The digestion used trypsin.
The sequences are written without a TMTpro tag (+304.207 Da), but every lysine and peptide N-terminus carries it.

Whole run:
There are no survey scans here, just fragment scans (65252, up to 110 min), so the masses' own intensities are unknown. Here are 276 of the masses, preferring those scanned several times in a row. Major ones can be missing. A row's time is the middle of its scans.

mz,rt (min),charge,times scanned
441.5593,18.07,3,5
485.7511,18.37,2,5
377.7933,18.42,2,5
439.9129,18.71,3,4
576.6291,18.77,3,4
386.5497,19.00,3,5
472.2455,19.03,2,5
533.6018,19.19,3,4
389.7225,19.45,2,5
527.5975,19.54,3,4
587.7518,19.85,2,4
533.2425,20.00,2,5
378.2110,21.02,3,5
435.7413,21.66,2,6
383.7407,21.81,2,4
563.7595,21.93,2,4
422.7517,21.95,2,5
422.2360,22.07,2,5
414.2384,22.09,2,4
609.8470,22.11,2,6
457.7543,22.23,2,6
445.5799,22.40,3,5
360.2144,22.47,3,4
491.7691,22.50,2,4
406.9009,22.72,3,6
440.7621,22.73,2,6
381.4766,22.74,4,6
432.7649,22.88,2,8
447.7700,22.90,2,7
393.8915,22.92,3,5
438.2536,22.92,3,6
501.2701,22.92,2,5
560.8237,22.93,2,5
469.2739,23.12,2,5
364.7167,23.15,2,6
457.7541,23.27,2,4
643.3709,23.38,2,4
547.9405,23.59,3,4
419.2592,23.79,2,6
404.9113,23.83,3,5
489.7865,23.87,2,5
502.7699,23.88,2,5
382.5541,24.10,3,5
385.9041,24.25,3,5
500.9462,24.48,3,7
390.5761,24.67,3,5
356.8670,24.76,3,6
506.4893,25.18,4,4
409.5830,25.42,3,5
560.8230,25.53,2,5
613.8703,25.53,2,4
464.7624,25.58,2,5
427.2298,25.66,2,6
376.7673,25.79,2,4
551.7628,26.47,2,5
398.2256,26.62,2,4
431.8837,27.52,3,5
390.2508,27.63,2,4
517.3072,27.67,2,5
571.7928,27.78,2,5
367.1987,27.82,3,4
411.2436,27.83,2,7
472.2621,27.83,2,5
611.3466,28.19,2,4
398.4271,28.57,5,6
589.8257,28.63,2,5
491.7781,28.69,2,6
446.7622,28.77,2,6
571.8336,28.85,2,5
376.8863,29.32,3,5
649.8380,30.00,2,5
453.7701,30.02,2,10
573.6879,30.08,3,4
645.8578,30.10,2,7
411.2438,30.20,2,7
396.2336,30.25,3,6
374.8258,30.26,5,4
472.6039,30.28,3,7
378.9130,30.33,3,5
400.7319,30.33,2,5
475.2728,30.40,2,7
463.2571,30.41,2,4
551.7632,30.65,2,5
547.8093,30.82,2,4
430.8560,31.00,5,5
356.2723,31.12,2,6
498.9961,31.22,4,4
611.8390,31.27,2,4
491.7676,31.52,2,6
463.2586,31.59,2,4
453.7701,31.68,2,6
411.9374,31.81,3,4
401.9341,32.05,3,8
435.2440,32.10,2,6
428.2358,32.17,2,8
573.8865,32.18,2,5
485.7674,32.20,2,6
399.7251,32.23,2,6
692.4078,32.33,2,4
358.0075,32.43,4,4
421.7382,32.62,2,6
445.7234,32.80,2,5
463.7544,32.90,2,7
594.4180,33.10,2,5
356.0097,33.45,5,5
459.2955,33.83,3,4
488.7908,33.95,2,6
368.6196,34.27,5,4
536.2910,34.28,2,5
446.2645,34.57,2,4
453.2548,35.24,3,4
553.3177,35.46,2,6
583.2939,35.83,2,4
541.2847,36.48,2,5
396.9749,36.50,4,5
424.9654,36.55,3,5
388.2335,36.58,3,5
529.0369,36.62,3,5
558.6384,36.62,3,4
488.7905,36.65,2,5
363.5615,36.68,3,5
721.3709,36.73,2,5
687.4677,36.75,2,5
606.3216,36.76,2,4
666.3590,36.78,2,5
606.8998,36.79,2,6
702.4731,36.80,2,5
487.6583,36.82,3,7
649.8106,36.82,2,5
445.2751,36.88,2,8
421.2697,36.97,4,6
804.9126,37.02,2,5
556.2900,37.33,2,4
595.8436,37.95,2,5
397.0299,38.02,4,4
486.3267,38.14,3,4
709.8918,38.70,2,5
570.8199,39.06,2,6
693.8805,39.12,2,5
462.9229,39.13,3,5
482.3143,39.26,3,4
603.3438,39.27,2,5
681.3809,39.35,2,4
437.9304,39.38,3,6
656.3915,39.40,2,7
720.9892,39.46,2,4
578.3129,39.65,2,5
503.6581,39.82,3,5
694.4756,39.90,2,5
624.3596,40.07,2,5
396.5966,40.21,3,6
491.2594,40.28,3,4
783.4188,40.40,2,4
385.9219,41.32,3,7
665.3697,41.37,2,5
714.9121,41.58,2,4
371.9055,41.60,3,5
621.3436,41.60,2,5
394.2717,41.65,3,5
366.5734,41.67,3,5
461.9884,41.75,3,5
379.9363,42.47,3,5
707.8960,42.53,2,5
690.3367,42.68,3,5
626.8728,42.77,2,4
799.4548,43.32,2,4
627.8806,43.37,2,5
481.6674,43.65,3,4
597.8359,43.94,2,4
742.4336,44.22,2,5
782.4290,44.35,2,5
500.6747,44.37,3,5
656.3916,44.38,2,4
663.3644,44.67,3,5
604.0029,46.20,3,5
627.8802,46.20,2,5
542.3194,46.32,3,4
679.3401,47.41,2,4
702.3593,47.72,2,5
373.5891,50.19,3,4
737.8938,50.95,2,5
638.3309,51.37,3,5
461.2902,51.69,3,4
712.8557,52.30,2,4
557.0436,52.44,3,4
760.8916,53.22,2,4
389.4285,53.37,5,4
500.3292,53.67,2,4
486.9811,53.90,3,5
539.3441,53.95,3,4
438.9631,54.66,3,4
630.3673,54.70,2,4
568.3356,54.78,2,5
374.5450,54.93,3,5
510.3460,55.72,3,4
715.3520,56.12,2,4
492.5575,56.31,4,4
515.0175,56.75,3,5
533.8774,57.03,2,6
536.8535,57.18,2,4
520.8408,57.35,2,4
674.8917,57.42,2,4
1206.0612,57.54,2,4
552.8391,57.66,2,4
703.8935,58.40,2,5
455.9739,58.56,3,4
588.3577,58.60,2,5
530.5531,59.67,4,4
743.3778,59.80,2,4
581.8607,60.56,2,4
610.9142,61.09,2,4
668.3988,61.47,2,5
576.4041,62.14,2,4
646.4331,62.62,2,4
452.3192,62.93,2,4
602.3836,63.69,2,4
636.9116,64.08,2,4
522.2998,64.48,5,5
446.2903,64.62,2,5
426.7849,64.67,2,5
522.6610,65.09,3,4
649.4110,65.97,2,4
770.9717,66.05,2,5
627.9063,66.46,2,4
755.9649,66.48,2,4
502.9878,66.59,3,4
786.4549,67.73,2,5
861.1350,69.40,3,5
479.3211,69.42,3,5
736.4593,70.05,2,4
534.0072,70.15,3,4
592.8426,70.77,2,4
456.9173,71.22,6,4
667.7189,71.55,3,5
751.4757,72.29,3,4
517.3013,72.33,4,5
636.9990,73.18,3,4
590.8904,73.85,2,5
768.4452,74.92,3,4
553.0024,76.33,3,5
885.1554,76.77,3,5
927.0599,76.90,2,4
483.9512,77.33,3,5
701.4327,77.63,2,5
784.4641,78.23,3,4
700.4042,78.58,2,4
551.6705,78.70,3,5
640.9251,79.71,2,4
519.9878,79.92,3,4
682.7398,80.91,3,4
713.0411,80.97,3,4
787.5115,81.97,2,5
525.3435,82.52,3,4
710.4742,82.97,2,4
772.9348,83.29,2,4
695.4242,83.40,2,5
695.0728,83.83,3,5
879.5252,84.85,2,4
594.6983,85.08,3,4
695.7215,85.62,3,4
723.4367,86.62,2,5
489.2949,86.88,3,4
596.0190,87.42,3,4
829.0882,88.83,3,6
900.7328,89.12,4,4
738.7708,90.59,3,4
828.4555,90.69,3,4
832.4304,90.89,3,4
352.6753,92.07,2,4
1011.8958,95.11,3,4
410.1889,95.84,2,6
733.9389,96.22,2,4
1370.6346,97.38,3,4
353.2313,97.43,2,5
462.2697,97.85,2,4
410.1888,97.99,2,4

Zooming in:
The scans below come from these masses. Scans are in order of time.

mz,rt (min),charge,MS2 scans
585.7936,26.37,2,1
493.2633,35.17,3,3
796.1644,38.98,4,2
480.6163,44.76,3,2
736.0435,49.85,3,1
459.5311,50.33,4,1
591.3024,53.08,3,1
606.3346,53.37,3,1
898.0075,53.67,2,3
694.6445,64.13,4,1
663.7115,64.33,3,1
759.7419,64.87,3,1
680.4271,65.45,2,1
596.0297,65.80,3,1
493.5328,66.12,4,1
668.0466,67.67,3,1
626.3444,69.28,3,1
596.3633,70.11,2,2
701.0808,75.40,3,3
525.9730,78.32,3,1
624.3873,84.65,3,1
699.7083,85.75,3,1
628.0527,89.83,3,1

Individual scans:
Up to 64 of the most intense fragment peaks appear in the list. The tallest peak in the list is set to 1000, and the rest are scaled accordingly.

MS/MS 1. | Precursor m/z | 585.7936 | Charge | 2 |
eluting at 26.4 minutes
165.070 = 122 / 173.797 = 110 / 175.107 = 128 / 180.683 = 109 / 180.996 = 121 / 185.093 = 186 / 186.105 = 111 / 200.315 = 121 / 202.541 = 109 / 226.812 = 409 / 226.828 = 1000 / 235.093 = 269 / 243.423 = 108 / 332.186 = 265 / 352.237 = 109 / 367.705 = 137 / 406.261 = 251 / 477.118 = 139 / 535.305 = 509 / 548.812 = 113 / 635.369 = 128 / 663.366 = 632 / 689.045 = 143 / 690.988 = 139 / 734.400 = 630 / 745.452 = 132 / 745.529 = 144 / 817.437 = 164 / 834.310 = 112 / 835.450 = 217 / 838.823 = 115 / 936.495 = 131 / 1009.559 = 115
Peptide candidates:
  TEQATTTD, 99%
Peak assignments: 235.093 is y2; 406.261 is b1; 535.305 is b2; 663.366 is b3; 734.400 is b4; 835.450 is b5; 936.495 is b6; 817.437 is b5-H2O; 635.369 is a3

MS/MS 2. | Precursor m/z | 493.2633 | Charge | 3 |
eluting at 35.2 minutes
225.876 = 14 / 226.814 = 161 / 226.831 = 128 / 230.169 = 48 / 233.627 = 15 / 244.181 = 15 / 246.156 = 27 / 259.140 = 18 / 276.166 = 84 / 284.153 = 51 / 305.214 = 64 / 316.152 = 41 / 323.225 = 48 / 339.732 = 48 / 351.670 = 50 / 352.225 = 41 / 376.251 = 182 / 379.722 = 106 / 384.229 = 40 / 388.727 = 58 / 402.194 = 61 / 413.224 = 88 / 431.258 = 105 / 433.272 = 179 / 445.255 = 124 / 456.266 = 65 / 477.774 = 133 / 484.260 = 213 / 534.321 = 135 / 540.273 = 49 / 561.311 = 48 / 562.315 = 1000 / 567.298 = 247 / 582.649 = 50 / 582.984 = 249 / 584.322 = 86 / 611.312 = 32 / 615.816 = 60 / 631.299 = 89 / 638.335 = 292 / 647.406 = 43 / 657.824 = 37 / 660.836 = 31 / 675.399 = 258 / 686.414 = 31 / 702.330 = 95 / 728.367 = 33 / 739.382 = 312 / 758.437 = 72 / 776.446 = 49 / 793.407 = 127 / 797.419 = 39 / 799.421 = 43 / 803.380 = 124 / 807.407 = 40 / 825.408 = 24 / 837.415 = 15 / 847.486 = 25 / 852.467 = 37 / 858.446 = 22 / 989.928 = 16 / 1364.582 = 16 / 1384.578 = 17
Peptide candidates:
  AGEITAM(+15.99)AHTR, 99%
Peak assignments: 276.166 is y2; 413.224 is y3; 484.260 is y4; 631.299 is y5; 316.152 is y5²⁺; 702.330 is y6; 351.670 is y6²⁺; 803.380 is y7; 402.194 is y7²⁺; 376.251 is b1; 433.272 is b2; 562.315 is b3; 675.399 is b4; 776.446 is b5; 847.486 is b6; 259.140 is y2-NH3; 233.627 is y4-H2O²⁺; 567.298 is y5-CH4SO; 284.153 is y5-CH4SO²⁺; 638.335 is y6-CH4SO; 739.382 is y7-CH4SO; 852.467 is y8-CH4SO; 758.437 is b5-H2O; 534.321 is a3; 647.406 is a4; 305.214 is whole tag

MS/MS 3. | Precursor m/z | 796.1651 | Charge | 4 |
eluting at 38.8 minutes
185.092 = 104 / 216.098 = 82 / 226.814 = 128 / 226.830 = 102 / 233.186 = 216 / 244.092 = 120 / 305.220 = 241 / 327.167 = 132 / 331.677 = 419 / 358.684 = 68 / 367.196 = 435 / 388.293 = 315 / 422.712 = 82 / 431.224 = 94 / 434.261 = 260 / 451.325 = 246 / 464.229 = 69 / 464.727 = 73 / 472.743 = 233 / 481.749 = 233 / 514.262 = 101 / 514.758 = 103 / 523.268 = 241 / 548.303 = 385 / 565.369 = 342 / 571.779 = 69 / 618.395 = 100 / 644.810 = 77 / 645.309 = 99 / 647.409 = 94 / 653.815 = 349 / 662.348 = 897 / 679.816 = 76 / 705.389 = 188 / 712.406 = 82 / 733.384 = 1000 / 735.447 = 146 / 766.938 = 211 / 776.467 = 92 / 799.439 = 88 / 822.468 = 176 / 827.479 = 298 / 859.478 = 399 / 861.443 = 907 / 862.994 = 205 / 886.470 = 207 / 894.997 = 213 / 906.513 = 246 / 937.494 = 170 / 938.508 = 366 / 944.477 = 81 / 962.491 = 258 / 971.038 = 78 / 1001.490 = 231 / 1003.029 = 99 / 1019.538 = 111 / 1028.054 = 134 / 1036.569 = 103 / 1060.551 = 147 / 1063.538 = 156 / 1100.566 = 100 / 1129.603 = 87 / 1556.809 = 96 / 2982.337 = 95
Peptide candidates:
  ENNAQTTNESAGQKVDSSM(+15.99)NK, 90%
Peak assignments: 451.325 is y1; 565.369 is y2; 712.406 is y3; 799.439 is y4; 886.470 is y5; 1001.490 is y6; 1100.566 is y7; 766.938 is y8²⁺; 859.478 is y10²⁺; 894.997 is y11²⁺; 938.508 is y12²⁺; 1003.029 is y13²⁺; 434.261 is b1; 548.303 is b2; 662.348 is b3; 733.384 is b4; 861.443 is b5; 962.491 is b6; 1063.538 is b7; 937.494 is y6-CH4SO; 1036.569 is y7-CH4SO; 822.468 is y9-NH3²⁺; 827.479 is y10-CH4SO²⁺; 862.994 is y11-CH4SO²⁺; 906.513 is y12-CH4SO²⁺; 971.038 is y13-CH4SO²⁺; 944.477 is b6-H2O; 705.389 is a4; 216.098 is internal-TN; 244.092 is internal-NE; 618.395 is internal-GQK; 647.409 is internal-KVD

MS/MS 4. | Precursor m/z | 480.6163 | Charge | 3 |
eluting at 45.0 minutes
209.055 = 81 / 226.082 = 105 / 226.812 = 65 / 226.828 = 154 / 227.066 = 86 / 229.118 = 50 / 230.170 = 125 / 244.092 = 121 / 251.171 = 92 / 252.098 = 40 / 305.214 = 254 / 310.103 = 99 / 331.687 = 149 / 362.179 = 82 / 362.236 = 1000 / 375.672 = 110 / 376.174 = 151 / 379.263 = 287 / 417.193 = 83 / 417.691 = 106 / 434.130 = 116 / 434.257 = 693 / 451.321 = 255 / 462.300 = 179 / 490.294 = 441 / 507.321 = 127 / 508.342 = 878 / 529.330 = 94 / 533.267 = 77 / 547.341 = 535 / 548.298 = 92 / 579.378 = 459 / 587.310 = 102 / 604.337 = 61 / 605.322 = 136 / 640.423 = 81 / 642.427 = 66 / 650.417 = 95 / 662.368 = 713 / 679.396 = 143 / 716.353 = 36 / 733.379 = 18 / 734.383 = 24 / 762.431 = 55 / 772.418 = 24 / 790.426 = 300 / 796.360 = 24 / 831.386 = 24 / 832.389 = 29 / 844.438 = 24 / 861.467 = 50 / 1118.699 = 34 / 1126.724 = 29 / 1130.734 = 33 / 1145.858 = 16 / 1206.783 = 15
Peptide candidates:
  EIDQAAGK, 99%
Peak assignments: 451.321 is y1; 508.342 is y2; 579.378 is y3; 650.417 is y4; 434.257 is b1; 547.341 is b2; 662.368 is b3; 790.426 is b4; 861.467 is b5; 529.330 is b2-H2O; 772.418 is b4-H2O; 844.438 is b5-NH3; 762.431 is a4; 229.118 is internal-ID; 244.092 is internal-DQ; 305.214 is whole tag

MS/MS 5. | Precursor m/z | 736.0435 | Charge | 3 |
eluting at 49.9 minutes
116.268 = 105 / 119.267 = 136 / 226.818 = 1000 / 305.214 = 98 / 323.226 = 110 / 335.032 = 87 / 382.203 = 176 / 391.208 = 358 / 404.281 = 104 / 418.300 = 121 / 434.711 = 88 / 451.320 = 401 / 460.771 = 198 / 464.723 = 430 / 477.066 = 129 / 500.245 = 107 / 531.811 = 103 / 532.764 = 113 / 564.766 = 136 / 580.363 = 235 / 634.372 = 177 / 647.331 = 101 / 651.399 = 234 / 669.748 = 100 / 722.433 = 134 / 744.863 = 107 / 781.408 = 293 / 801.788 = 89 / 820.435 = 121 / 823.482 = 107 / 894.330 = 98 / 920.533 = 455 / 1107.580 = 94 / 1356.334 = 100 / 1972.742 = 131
Peptide candidates:
  ITDM(+15.99)M(+15.99)AESAPTAAEK, 99%
Peak assignments: 451.320 is y1; 580.363 is y2; 651.399 is y3; 722.433 is y4; 823.482 is y5; 920.533 is y6; 460.771 is y6²⁺; 418.300 is b1; 634.372 is b3; 781.408 is b4; 305.214 is whole tag

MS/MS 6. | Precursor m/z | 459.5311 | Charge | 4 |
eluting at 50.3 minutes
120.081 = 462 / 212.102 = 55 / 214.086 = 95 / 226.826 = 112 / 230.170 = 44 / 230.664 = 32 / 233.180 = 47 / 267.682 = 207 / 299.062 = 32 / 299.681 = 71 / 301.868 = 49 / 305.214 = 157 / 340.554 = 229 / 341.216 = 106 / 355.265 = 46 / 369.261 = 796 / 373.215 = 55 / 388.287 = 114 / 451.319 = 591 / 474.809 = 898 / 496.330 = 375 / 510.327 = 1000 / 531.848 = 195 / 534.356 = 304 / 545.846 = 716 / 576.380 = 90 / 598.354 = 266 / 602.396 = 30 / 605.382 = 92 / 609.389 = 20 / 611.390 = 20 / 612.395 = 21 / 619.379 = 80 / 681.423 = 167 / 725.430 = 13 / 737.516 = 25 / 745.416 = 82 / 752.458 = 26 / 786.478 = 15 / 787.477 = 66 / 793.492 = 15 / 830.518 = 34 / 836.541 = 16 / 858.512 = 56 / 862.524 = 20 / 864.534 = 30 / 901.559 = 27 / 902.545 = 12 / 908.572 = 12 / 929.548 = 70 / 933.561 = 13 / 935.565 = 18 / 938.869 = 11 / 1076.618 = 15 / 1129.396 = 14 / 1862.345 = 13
Peptide candidates:
  KPNAAFM(+15.99)K, 99%
Peak assignments: 451.319 is y1; 598.354 is y2; 299.681 is y2²⁺; 745.416 is y3; 373.215 is y3²⁺; 737.516 is b1; 369.261 is b1²⁺; 474.809 is b3²⁺; 510.327 is b4²⁺; 545.846 is b5²⁺; 619.379 is b6²⁺; 534.356 is y2-CH4SO; 267.682 is y2-CH4SO²⁺; 681.423 is y3-CH4SO; 341.216 is y3-CH4SO²⁺; 752.458 is y4-CH4SO; 212.102 is internal-PN; 120.081 is immonium F; 305.214 is whole tag

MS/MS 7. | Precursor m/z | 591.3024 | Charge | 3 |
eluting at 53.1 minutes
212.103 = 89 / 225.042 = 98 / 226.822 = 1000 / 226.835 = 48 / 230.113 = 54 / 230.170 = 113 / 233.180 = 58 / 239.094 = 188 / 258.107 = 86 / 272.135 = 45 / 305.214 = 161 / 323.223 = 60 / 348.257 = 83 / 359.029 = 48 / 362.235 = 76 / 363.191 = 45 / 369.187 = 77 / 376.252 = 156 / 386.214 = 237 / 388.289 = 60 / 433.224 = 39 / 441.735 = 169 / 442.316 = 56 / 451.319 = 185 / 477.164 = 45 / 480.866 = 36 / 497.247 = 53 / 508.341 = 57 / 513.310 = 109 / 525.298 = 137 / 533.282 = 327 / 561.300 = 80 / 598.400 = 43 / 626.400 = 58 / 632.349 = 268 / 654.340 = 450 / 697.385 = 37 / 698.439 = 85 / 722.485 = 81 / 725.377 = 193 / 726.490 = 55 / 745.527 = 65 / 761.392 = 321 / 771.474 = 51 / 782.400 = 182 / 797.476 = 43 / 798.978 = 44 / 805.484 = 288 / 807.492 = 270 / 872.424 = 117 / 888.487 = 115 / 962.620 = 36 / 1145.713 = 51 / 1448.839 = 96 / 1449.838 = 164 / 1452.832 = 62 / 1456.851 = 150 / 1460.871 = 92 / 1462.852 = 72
Peptide candidates:
  GYEAGTQEVFPNR, 99%
Peak assignments: 386.214 is y3; 533.282 is y4; 632.349 is y5; 761.392 is y6; 362.235 is b1; 525.298 is b2; 654.340 is b3; 725.377 is b4; 782.400 is b5; 272.135 is y2-NH3; 369.187 is y3-NH3; 872.424 is y7-NH3; 697.385 is a4; 212.103 is internal-AGT-H2O; 230.113 is internal-AGT; 258.107 is internal-EAG; 305.214 is whole tag

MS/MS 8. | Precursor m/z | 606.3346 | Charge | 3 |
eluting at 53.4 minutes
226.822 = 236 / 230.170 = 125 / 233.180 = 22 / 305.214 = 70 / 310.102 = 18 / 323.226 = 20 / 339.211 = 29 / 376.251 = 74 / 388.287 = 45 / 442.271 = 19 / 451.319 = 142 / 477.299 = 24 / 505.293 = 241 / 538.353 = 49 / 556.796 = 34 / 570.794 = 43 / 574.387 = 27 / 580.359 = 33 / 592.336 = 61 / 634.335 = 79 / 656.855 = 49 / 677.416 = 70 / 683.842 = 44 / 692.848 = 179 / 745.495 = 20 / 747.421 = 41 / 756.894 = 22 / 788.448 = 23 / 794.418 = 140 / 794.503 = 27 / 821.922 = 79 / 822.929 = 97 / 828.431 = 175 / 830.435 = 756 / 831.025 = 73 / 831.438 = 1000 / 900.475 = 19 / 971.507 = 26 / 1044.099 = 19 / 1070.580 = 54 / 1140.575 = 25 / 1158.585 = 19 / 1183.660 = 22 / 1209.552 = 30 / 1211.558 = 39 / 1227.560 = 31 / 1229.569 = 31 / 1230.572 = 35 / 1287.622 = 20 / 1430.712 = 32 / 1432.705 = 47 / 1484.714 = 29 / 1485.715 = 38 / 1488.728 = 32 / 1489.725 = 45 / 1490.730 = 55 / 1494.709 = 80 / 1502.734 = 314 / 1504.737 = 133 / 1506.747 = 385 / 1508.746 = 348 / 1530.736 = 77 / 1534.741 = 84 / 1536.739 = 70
Peptide candidates: unknown

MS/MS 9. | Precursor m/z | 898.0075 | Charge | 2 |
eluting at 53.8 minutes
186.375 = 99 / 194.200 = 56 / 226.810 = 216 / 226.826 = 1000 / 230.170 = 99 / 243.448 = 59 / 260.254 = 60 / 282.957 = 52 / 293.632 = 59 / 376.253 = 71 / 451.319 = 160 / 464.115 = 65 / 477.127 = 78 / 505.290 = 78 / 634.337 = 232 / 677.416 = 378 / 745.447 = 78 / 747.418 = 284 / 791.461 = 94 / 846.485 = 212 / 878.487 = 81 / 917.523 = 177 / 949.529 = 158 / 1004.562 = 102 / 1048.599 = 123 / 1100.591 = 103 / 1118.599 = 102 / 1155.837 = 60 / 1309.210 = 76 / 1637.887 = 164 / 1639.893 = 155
Peptide candidates:
  AEEIVASNPEK, 99%
Peak assignments: 451.319 is y1; 677.416 is y3; 791.461 is y4; 878.487 is y5; 949.529 is y6; 1048.599 is y7; 376.253 is b1; 505.290 is b2; 634.337 is b3; 747.418 is b4; 846.485 is b5; 917.523 is b6; 1004.562 is b7; 1118.599 is b8; 1100.591 is b8-H2O

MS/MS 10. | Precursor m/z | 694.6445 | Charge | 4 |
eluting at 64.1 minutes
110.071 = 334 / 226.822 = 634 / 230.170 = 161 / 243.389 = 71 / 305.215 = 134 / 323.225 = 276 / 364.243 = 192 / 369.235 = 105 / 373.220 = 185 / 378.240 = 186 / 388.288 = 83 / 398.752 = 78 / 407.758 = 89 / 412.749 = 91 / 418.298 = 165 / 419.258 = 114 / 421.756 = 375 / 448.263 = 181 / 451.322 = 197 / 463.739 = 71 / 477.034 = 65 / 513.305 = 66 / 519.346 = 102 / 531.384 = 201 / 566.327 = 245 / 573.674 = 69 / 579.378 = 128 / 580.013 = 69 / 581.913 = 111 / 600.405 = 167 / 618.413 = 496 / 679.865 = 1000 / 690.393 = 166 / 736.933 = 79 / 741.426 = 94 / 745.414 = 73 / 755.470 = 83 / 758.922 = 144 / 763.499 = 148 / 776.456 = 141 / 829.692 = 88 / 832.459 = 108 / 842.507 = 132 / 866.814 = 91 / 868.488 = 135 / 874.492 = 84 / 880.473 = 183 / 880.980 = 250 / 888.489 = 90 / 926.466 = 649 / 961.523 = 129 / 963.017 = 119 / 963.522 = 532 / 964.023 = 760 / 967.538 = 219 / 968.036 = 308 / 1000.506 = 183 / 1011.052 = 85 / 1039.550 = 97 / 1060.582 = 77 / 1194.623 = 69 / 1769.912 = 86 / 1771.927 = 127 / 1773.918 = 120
Peptide candidates:
  LLSHSPTTYKIPNVQDTPR, 99%
Peak assignments: 373.220 is y3; 926.466 is y8; 463.739 is y8²⁺; 1039.550 is y9; 868.488 is y12²⁺; 967.538 is y14²⁺; 1011.052 is y15²⁺; 418.298 is b1; 531.384 is b2; 618.413 is b3; 755.470 is b4; 378.240 is b4²⁺; 842.507 is b5; 421.756 is b5²⁺; 600.405 is b3-H2O; 369.235 is b4-H2O²⁺; 412.749 is b5-H2O²⁺; 690.393 is p-NH3⁴⁺; 110.071 is immonium H; 305.215 is whole tag; 968.036 is y14²⁺+i

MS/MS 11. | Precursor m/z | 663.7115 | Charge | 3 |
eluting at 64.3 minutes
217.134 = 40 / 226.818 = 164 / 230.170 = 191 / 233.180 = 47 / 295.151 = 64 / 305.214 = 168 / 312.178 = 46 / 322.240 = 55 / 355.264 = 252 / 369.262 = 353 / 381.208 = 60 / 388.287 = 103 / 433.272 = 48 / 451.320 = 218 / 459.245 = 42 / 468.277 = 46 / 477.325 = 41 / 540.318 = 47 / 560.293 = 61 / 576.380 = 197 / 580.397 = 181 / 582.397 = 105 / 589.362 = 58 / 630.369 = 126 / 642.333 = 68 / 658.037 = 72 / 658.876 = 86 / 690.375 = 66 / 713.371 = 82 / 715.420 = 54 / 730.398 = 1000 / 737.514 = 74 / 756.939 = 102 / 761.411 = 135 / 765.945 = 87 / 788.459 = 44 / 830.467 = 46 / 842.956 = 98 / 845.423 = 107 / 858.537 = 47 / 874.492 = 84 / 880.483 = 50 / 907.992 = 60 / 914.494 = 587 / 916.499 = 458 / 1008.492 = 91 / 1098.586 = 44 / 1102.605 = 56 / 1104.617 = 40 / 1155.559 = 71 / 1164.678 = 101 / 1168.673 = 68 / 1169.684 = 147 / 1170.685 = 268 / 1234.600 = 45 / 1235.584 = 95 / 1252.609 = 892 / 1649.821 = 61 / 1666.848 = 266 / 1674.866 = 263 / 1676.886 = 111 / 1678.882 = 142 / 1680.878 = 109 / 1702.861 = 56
Peptide candidates:
  KPFYDGLTFHR, 99%
Peak assignments: 312.178 is y2; 459.245 is y3; 560.293 is y4; 730.398 is y6; 845.423 is y7; 1008.492 is y8; 1155.559 is y9; 1252.609 is y10; 737.514 is b1; 369.262 is b1²⁺; 630.369 is b5²⁺; 658.876 is b6²⁺; 715.420 is b7²⁺; 765.945 is b8²⁺; 295.151 is y2-NH3; 713.371 is y6-NH3; 1234.600 is y10-H2O; 1235.584 is y10-NH3; 756.939 is b8-H2O²⁺; 830.467 is b9-H2O²⁺; 658.037 is p-NH3³⁺; 305.214 is whole tag

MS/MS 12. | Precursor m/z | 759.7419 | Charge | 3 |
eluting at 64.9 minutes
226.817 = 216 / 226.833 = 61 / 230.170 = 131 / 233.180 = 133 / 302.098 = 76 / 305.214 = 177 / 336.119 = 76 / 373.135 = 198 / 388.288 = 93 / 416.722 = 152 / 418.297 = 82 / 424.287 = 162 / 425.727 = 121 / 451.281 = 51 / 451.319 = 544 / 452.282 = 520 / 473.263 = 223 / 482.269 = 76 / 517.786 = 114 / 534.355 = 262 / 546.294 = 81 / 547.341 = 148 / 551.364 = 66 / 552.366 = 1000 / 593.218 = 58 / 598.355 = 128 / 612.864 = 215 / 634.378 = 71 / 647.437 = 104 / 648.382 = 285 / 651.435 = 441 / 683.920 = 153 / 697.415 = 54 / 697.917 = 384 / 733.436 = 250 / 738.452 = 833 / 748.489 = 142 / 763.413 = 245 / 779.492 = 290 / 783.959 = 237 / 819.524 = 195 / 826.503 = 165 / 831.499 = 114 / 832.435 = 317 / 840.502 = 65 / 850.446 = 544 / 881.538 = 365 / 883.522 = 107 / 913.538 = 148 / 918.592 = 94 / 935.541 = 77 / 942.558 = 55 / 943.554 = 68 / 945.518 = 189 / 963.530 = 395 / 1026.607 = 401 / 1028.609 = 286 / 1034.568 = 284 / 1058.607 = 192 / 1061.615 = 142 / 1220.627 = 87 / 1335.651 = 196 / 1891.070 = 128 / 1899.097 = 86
Peptide candidates:
  LESESIAGEDYGAVTK, 99%
Peak assignments: 451.319 is y1; 552.366 is y2; 651.435 is y3; 779.492 is y5; 942.558 is y6; 418.297 is b1; 547.341 is b2; 634.378 is b3; 763.413 is b4; 850.446 is b5; 963.530 is b6; 1034.568 is b7; 1220.627 is b9; 1335.651 is b10; 534.355 is y2-H2O; 832.435 is b5-H2O; 945.518 is b6-H2O; 935.541 is a6; 302.098 is internal-GED; 336.119 is internal-DYG; 373.135 is internal-AGED; 305.214 is whole tag

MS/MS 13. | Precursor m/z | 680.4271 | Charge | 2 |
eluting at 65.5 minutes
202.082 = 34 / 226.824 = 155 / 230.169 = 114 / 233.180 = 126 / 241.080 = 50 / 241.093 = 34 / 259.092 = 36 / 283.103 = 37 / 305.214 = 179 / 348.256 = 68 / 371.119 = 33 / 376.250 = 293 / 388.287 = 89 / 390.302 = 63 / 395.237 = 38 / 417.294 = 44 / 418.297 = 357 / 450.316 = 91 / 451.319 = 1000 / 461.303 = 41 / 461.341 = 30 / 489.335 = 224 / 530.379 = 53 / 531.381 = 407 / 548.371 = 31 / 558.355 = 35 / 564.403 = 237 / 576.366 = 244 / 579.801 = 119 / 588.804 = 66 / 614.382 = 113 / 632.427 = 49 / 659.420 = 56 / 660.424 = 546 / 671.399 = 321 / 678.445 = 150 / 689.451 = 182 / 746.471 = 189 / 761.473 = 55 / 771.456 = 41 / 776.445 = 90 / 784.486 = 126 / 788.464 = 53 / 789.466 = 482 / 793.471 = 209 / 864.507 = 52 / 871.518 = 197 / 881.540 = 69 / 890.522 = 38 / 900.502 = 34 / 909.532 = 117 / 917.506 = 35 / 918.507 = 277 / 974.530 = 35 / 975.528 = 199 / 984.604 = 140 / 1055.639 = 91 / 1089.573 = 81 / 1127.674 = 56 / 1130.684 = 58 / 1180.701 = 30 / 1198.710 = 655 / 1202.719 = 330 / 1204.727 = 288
Peptide candidates:
  ALSLGYK, 99%
Peak assignments: 451.319 is y1; 614.382 is y2; 671.399 is y3; 784.486 is y4; 871.518 is y5; 984.604 is y6; 376.250 is b1; 489.335 is b2; 576.366 is b3; 689.451 is b4; 746.471 is b5; 909.532 is b6; 558.355 is b3-H2O; 348.256 is a1; 461.341 is a2; 548.371 is a3; 881.540 is a6; 305.214 is whole tag
Probable second peptide in the scan: LLEEEGNSADNLK (3+), giving 531.381 is b2; 564.403 is y2; 660.424 is b3; 678.445 is y3; 789.466 is b4; 793.471 is y4; 864.507 is y5; 918.507 is b5; 975.528 is b6; 1089.573 is b7

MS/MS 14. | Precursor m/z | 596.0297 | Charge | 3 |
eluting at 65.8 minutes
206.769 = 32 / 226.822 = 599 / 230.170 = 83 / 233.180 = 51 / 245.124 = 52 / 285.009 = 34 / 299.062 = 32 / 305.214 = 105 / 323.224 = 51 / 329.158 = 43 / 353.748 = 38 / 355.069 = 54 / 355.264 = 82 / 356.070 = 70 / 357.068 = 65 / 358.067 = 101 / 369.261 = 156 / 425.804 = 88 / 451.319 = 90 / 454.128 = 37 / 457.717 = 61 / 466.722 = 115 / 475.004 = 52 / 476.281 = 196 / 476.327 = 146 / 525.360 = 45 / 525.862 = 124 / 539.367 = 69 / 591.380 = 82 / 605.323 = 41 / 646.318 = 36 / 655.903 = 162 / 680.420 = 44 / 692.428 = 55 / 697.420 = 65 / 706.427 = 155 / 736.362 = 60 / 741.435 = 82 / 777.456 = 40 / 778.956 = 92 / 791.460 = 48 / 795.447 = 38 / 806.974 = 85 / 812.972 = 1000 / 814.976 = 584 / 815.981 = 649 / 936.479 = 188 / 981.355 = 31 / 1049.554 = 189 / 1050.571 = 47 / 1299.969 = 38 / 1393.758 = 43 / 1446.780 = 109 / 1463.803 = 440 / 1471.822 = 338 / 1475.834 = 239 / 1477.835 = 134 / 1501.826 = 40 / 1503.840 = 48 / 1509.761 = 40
Peptide candidates:
  KITVMETLSR, 99%
Peak assignments: 476.281 is y4; 605.323 is y5; 736.362 is y6; 936.479 is y8; 1049.554 is y9; 369.261 is b1²⁺; 425.804 is b2²⁺; 476.327 is b3²⁺; 525.862 is b4²⁺; 591.380 is b5²⁺; 655.903 is b6²⁺; 706.427 is b7²⁺; 245.124 is y2-NH3; 697.420 is b7-H2O²⁺; 305.214 is whole tag

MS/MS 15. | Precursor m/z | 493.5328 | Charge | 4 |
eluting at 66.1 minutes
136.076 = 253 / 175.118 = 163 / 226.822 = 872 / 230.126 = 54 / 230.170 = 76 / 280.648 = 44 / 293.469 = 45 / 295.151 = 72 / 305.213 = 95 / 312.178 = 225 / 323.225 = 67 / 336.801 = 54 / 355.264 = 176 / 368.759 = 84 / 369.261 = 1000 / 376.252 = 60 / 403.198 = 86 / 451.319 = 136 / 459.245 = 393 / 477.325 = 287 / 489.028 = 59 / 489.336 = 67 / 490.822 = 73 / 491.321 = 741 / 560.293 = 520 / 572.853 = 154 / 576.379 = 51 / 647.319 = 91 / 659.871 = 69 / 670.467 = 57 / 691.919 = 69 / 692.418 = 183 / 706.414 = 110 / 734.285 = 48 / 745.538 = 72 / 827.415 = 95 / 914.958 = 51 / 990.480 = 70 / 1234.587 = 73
Compared with scan 11, the neutral mass is about 18.01 Da lighter. Recurring here: scan 11's b1²⁺, y2, y3 and y4. Shifted by that mass, divided by the ion's charge: scan 11's b7²⁺ to 706.414, y7 to 827.415, y8 to 990.480, y10 to 1234.587.
Peptide candidates:
  KPFYD(-18.01)GLTFHR, 85%
  none of these, 15%
Peak assignments: 175.118 is y1; 312.178 is y2; 459.245 is y3; 230.126 is y3²⁺; 560.293 is y4; 280.648 is y4²⁺; 827.415 is y7; 990.480 is y8; 1234.587 is y10; 369.261 is b1²⁺; 491.321 is b3²⁺; 572.853 is b4²⁺; 706.414 is b7²⁺; 295.151 is y2-NH3; 489.028 is p-H2O⁴⁺; 136.076 is immonium Y; 305.213 is whole tag

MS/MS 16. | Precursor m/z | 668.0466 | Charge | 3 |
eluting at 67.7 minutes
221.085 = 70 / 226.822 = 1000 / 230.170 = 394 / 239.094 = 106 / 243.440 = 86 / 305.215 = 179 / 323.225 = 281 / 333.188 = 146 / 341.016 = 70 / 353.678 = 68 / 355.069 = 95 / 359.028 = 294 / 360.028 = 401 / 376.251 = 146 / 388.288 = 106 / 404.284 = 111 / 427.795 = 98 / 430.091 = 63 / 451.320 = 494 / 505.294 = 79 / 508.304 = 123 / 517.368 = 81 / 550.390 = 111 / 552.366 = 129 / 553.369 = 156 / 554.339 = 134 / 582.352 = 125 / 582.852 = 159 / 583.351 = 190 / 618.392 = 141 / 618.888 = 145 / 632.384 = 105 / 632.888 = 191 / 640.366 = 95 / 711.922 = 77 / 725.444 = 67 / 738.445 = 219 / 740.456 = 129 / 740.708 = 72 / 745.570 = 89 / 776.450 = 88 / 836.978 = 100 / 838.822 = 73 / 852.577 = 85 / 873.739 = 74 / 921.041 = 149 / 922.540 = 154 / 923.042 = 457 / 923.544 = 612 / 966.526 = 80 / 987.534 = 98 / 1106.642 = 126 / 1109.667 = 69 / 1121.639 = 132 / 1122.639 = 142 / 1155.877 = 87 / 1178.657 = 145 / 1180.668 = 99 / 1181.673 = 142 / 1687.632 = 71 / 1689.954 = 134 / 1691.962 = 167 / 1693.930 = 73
Peptide candidates: none found

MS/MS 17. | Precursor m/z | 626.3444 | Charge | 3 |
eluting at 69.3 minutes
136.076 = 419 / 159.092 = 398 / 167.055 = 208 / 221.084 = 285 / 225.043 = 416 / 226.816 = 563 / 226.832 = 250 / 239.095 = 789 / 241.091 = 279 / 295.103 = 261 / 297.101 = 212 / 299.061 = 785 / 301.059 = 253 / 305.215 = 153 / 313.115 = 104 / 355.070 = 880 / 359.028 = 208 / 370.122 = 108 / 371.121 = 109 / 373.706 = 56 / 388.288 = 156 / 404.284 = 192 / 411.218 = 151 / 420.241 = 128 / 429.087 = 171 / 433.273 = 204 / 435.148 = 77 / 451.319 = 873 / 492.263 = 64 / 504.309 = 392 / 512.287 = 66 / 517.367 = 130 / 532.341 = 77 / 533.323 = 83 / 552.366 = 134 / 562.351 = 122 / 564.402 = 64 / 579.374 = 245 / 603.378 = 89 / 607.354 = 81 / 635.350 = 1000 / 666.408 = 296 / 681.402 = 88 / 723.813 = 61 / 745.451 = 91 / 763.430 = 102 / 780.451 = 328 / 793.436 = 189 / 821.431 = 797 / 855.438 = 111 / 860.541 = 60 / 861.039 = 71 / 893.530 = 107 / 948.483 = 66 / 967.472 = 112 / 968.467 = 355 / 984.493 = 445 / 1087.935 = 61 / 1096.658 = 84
Peptide candidates:
  QAMWYINSQK, 99%
Peak assignments: 451.319 is y1; 579.374 is y2; 666.408 is y3; 780.451 is y4; 893.530 is y5; 433.273 is b1; 504.309 is b2; 635.350 is b3; 821.431 is b4; 984.493 is b5; 562.351 is y2-NH3; 763.430 is y4-NH3; 967.472 is b5-NH3; 607.354 is a3; 793.436 is a4; 136.076 is immonium Y; 159.092 is immonium W; 305.215 is whole tag

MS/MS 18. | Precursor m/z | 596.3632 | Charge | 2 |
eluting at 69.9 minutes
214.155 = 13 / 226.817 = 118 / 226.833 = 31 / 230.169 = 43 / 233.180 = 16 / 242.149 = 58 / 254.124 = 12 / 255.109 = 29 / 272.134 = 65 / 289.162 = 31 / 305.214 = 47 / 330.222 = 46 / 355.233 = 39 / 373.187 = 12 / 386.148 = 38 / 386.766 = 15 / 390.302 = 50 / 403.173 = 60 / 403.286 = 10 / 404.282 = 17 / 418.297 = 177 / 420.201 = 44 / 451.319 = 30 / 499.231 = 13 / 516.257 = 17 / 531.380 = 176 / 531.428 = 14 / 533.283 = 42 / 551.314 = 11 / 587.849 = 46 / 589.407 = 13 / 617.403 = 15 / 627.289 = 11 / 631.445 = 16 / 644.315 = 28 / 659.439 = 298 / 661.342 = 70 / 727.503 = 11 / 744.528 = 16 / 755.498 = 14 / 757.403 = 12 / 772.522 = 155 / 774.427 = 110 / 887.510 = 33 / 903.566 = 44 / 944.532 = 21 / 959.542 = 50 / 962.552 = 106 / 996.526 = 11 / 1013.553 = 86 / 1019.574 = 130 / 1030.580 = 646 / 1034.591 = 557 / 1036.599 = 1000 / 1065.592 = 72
Peptide candidates:
  LIQIMNR, 90%
  LLQLMNR, 5%
I/L variants: identical fragment masses.
Peak assignments, assuming the first: 289.162 is y2; 420.201 is y3; 533.283 is y4; 661.342 is y5; 774.427 is y6; 418.297 is b1; 531.380 is b2; 659.439 is b3; 772.522 is b4; 903.566 is b5; 272.134 is y2-NH3; 403.173 is y3-NH3; 516.257 is y4-NH3; 644.315 is y5-NH3; 757.403 is y6-NH3; 755.498 is b4-NH3; 390.302 is a1; 631.445 is a3; 744.528 is a4; 587.849 is p-NH3²⁺; 355.233 is internal-IQI; 373.187 is internal-QIM; 305.214 is whole tag

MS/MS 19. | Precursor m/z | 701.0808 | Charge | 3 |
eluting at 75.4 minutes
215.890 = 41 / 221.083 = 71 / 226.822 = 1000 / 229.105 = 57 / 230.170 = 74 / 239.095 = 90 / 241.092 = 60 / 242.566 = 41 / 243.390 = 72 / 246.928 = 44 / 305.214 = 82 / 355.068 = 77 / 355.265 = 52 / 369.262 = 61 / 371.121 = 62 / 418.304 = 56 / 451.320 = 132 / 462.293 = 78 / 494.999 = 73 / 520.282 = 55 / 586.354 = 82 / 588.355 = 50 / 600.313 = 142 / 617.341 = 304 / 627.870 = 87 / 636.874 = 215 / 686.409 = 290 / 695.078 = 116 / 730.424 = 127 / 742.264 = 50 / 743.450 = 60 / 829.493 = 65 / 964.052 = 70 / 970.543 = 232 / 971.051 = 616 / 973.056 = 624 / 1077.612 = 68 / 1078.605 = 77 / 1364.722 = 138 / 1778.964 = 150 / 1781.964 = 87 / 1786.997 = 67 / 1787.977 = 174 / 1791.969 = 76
Peptide candidates:
  KGETFTVLPPTFR, 99%
Peak assignments: 520.282 is y4; 617.341 is y5; 730.424 is y6; 829.493 is y7; 1077.612 is y9; 1364.722 is y12; 369.262 is b1²⁺; 462.293 is b3²⁺; 586.354 is b5²⁺; 636.874 is b6²⁺; 686.409 is b7²⁺; 600.313 is y5-NH3; 627.870 is b6-H2O²⁺; 695.078 is p-H2O³⁺; 305.214 is whole tag

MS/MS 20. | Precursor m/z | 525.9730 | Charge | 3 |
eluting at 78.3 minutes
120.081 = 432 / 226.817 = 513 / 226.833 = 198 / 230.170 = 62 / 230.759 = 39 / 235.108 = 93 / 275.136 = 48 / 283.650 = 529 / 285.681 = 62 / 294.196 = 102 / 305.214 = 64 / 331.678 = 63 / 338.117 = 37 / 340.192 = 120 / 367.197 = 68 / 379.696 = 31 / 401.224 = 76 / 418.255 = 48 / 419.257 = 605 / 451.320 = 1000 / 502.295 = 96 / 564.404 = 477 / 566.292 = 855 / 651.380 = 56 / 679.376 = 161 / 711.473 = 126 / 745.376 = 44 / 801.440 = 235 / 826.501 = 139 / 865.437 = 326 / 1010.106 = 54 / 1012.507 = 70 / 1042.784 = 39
Peptide candidates:
  NM(+15.99)LADFLK, 99%
Peak assignments: 451.320 is y1; 564.404 is y2; 711.473 is y3; 826.501 is y4; 419.257 is b1; 566.292 is b2; 679.376 is b3; 865.437 is b5; 1012.507 is b6; 502.295 is b2-CH4SO; 801.440 is b5-CH4SO; 651.380 is a3; 120.081 is immonium F; 305.214 is whole tag

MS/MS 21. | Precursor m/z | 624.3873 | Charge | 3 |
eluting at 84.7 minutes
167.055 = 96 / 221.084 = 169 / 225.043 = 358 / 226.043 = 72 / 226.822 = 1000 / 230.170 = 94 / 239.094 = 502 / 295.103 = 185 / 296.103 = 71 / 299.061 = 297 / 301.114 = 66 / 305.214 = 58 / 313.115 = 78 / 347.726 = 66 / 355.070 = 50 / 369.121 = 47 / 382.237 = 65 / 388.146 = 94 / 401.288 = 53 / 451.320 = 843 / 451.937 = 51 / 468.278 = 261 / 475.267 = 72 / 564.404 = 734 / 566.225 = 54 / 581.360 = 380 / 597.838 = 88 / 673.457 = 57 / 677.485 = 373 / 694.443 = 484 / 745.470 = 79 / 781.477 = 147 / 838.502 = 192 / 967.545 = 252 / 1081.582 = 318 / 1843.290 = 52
Peptide candidates:
  YILSGENILIK, 99%
Peak assignments: 451.320 is y1; 564.404 is y2; 677.485 is y3; 468.278 is b1; 581.360 is b2; 694.443 is b3; 781.477 is b4; 838.502 is b5; 967.545 is b6; 1081.582 is b7; 301.114 is internal-GEN; 388.146 is internal-SGEN; 305.214 is whole tag

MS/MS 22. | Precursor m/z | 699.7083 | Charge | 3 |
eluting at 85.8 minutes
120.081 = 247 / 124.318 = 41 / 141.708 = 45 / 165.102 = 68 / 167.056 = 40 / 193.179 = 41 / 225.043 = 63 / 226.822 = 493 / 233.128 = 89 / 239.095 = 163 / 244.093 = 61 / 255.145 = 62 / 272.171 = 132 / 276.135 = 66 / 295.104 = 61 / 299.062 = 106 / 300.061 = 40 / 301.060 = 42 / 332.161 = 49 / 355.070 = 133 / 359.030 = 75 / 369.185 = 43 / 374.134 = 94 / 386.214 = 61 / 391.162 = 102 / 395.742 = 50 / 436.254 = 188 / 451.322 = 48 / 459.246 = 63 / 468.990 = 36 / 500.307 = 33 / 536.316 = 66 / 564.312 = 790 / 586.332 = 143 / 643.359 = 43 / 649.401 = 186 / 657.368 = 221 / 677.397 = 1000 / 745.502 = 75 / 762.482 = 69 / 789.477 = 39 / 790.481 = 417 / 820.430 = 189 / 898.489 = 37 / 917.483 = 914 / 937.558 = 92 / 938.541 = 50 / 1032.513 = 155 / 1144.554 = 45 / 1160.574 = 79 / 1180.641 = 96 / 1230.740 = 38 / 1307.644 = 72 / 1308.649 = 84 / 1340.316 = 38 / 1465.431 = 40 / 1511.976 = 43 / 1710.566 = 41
Peptide candidates:
  MQIIFQDPYASLNPR, 99%
Peak assignments: 272.171 is y2; 386.214 is y3; 586.332 is y5; 657.368 is y6; 820.430 is y7; 917.483 is y8; 459.246 is y8²⁺; 1032.513 is y9; 1160.574 is y10; 1307.644 is y11; 436.254 is b1; 564.312 is b2; 677.397 is b3; 790.481 is b4; 937.558 is b5; 1180.641 is b7; 255.145 is y2-NH3; 369.185 is y3-NH3; 536.316 is a2; 649.401 is a3; 762.482 is a4; 244.093 is internal-QD; 276.135 is internal-FQ; 332.161 is internal-PYA; 391.162 is internal-FQD; 120.081 is immonium F; 1308.649 is y11+i

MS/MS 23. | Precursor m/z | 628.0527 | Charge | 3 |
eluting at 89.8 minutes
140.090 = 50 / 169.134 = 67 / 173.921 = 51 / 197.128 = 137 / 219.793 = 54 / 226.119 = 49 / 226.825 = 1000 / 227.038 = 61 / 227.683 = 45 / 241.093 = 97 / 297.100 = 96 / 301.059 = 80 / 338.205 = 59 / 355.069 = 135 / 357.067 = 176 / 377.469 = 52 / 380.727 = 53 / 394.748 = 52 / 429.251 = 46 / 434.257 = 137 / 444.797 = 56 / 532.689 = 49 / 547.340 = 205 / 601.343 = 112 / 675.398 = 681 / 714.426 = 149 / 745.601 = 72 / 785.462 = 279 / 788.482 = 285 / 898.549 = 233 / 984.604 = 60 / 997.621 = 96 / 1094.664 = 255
Peptide candidates:
  ELQIPVIALAQLNR, 99%
Peak assignments: 601.343 is y5; 714.426 is y6; 785.462 is y7; 898.549 is y8; 997.621 is y9; 1094.664 is y10; 434.257 is b1; 547.340 is b2; 675.398 is b3; 788.482 is b4; 984.604 is b6; 169.134 is internal-PV-CO; 197.128 is internal-PV

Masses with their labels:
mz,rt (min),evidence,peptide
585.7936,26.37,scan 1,TEQATTTD
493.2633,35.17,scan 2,AGEITAM(+15.99)AHTR
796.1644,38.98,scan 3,ENNAQTTNESAGQKVDSSM(+15.99)NK
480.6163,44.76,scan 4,EIDQAAGK
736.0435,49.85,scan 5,ITDM(+15.99)M(+15.99)AESAPTAAEK
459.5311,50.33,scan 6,KPNAAFM(+15.99)K
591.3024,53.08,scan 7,GYEAGTQEVFPNR
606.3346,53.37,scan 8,unassigned
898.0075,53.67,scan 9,AEEIVASNPEK
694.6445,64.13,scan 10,LLSHSPTTYKIPNVQDTPR
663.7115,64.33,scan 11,KPFYDGLTFHR
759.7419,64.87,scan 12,LESESIAGEDYGAVTK
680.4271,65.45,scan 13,ALSLGYK
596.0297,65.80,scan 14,KITVMETLSR
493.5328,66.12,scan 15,KPFYD(-18.01)GLTFHR
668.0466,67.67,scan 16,unassigned
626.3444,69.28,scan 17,QAMWYINSQK
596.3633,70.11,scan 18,LIQIMNR
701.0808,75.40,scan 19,KGETFTVLPPTFR
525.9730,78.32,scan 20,NM(+15.99)LADFLK
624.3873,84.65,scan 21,YILSGENILIK
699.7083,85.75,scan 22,MQIIFQDPYASLNPR
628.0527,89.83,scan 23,ELQIPVIALAQLNR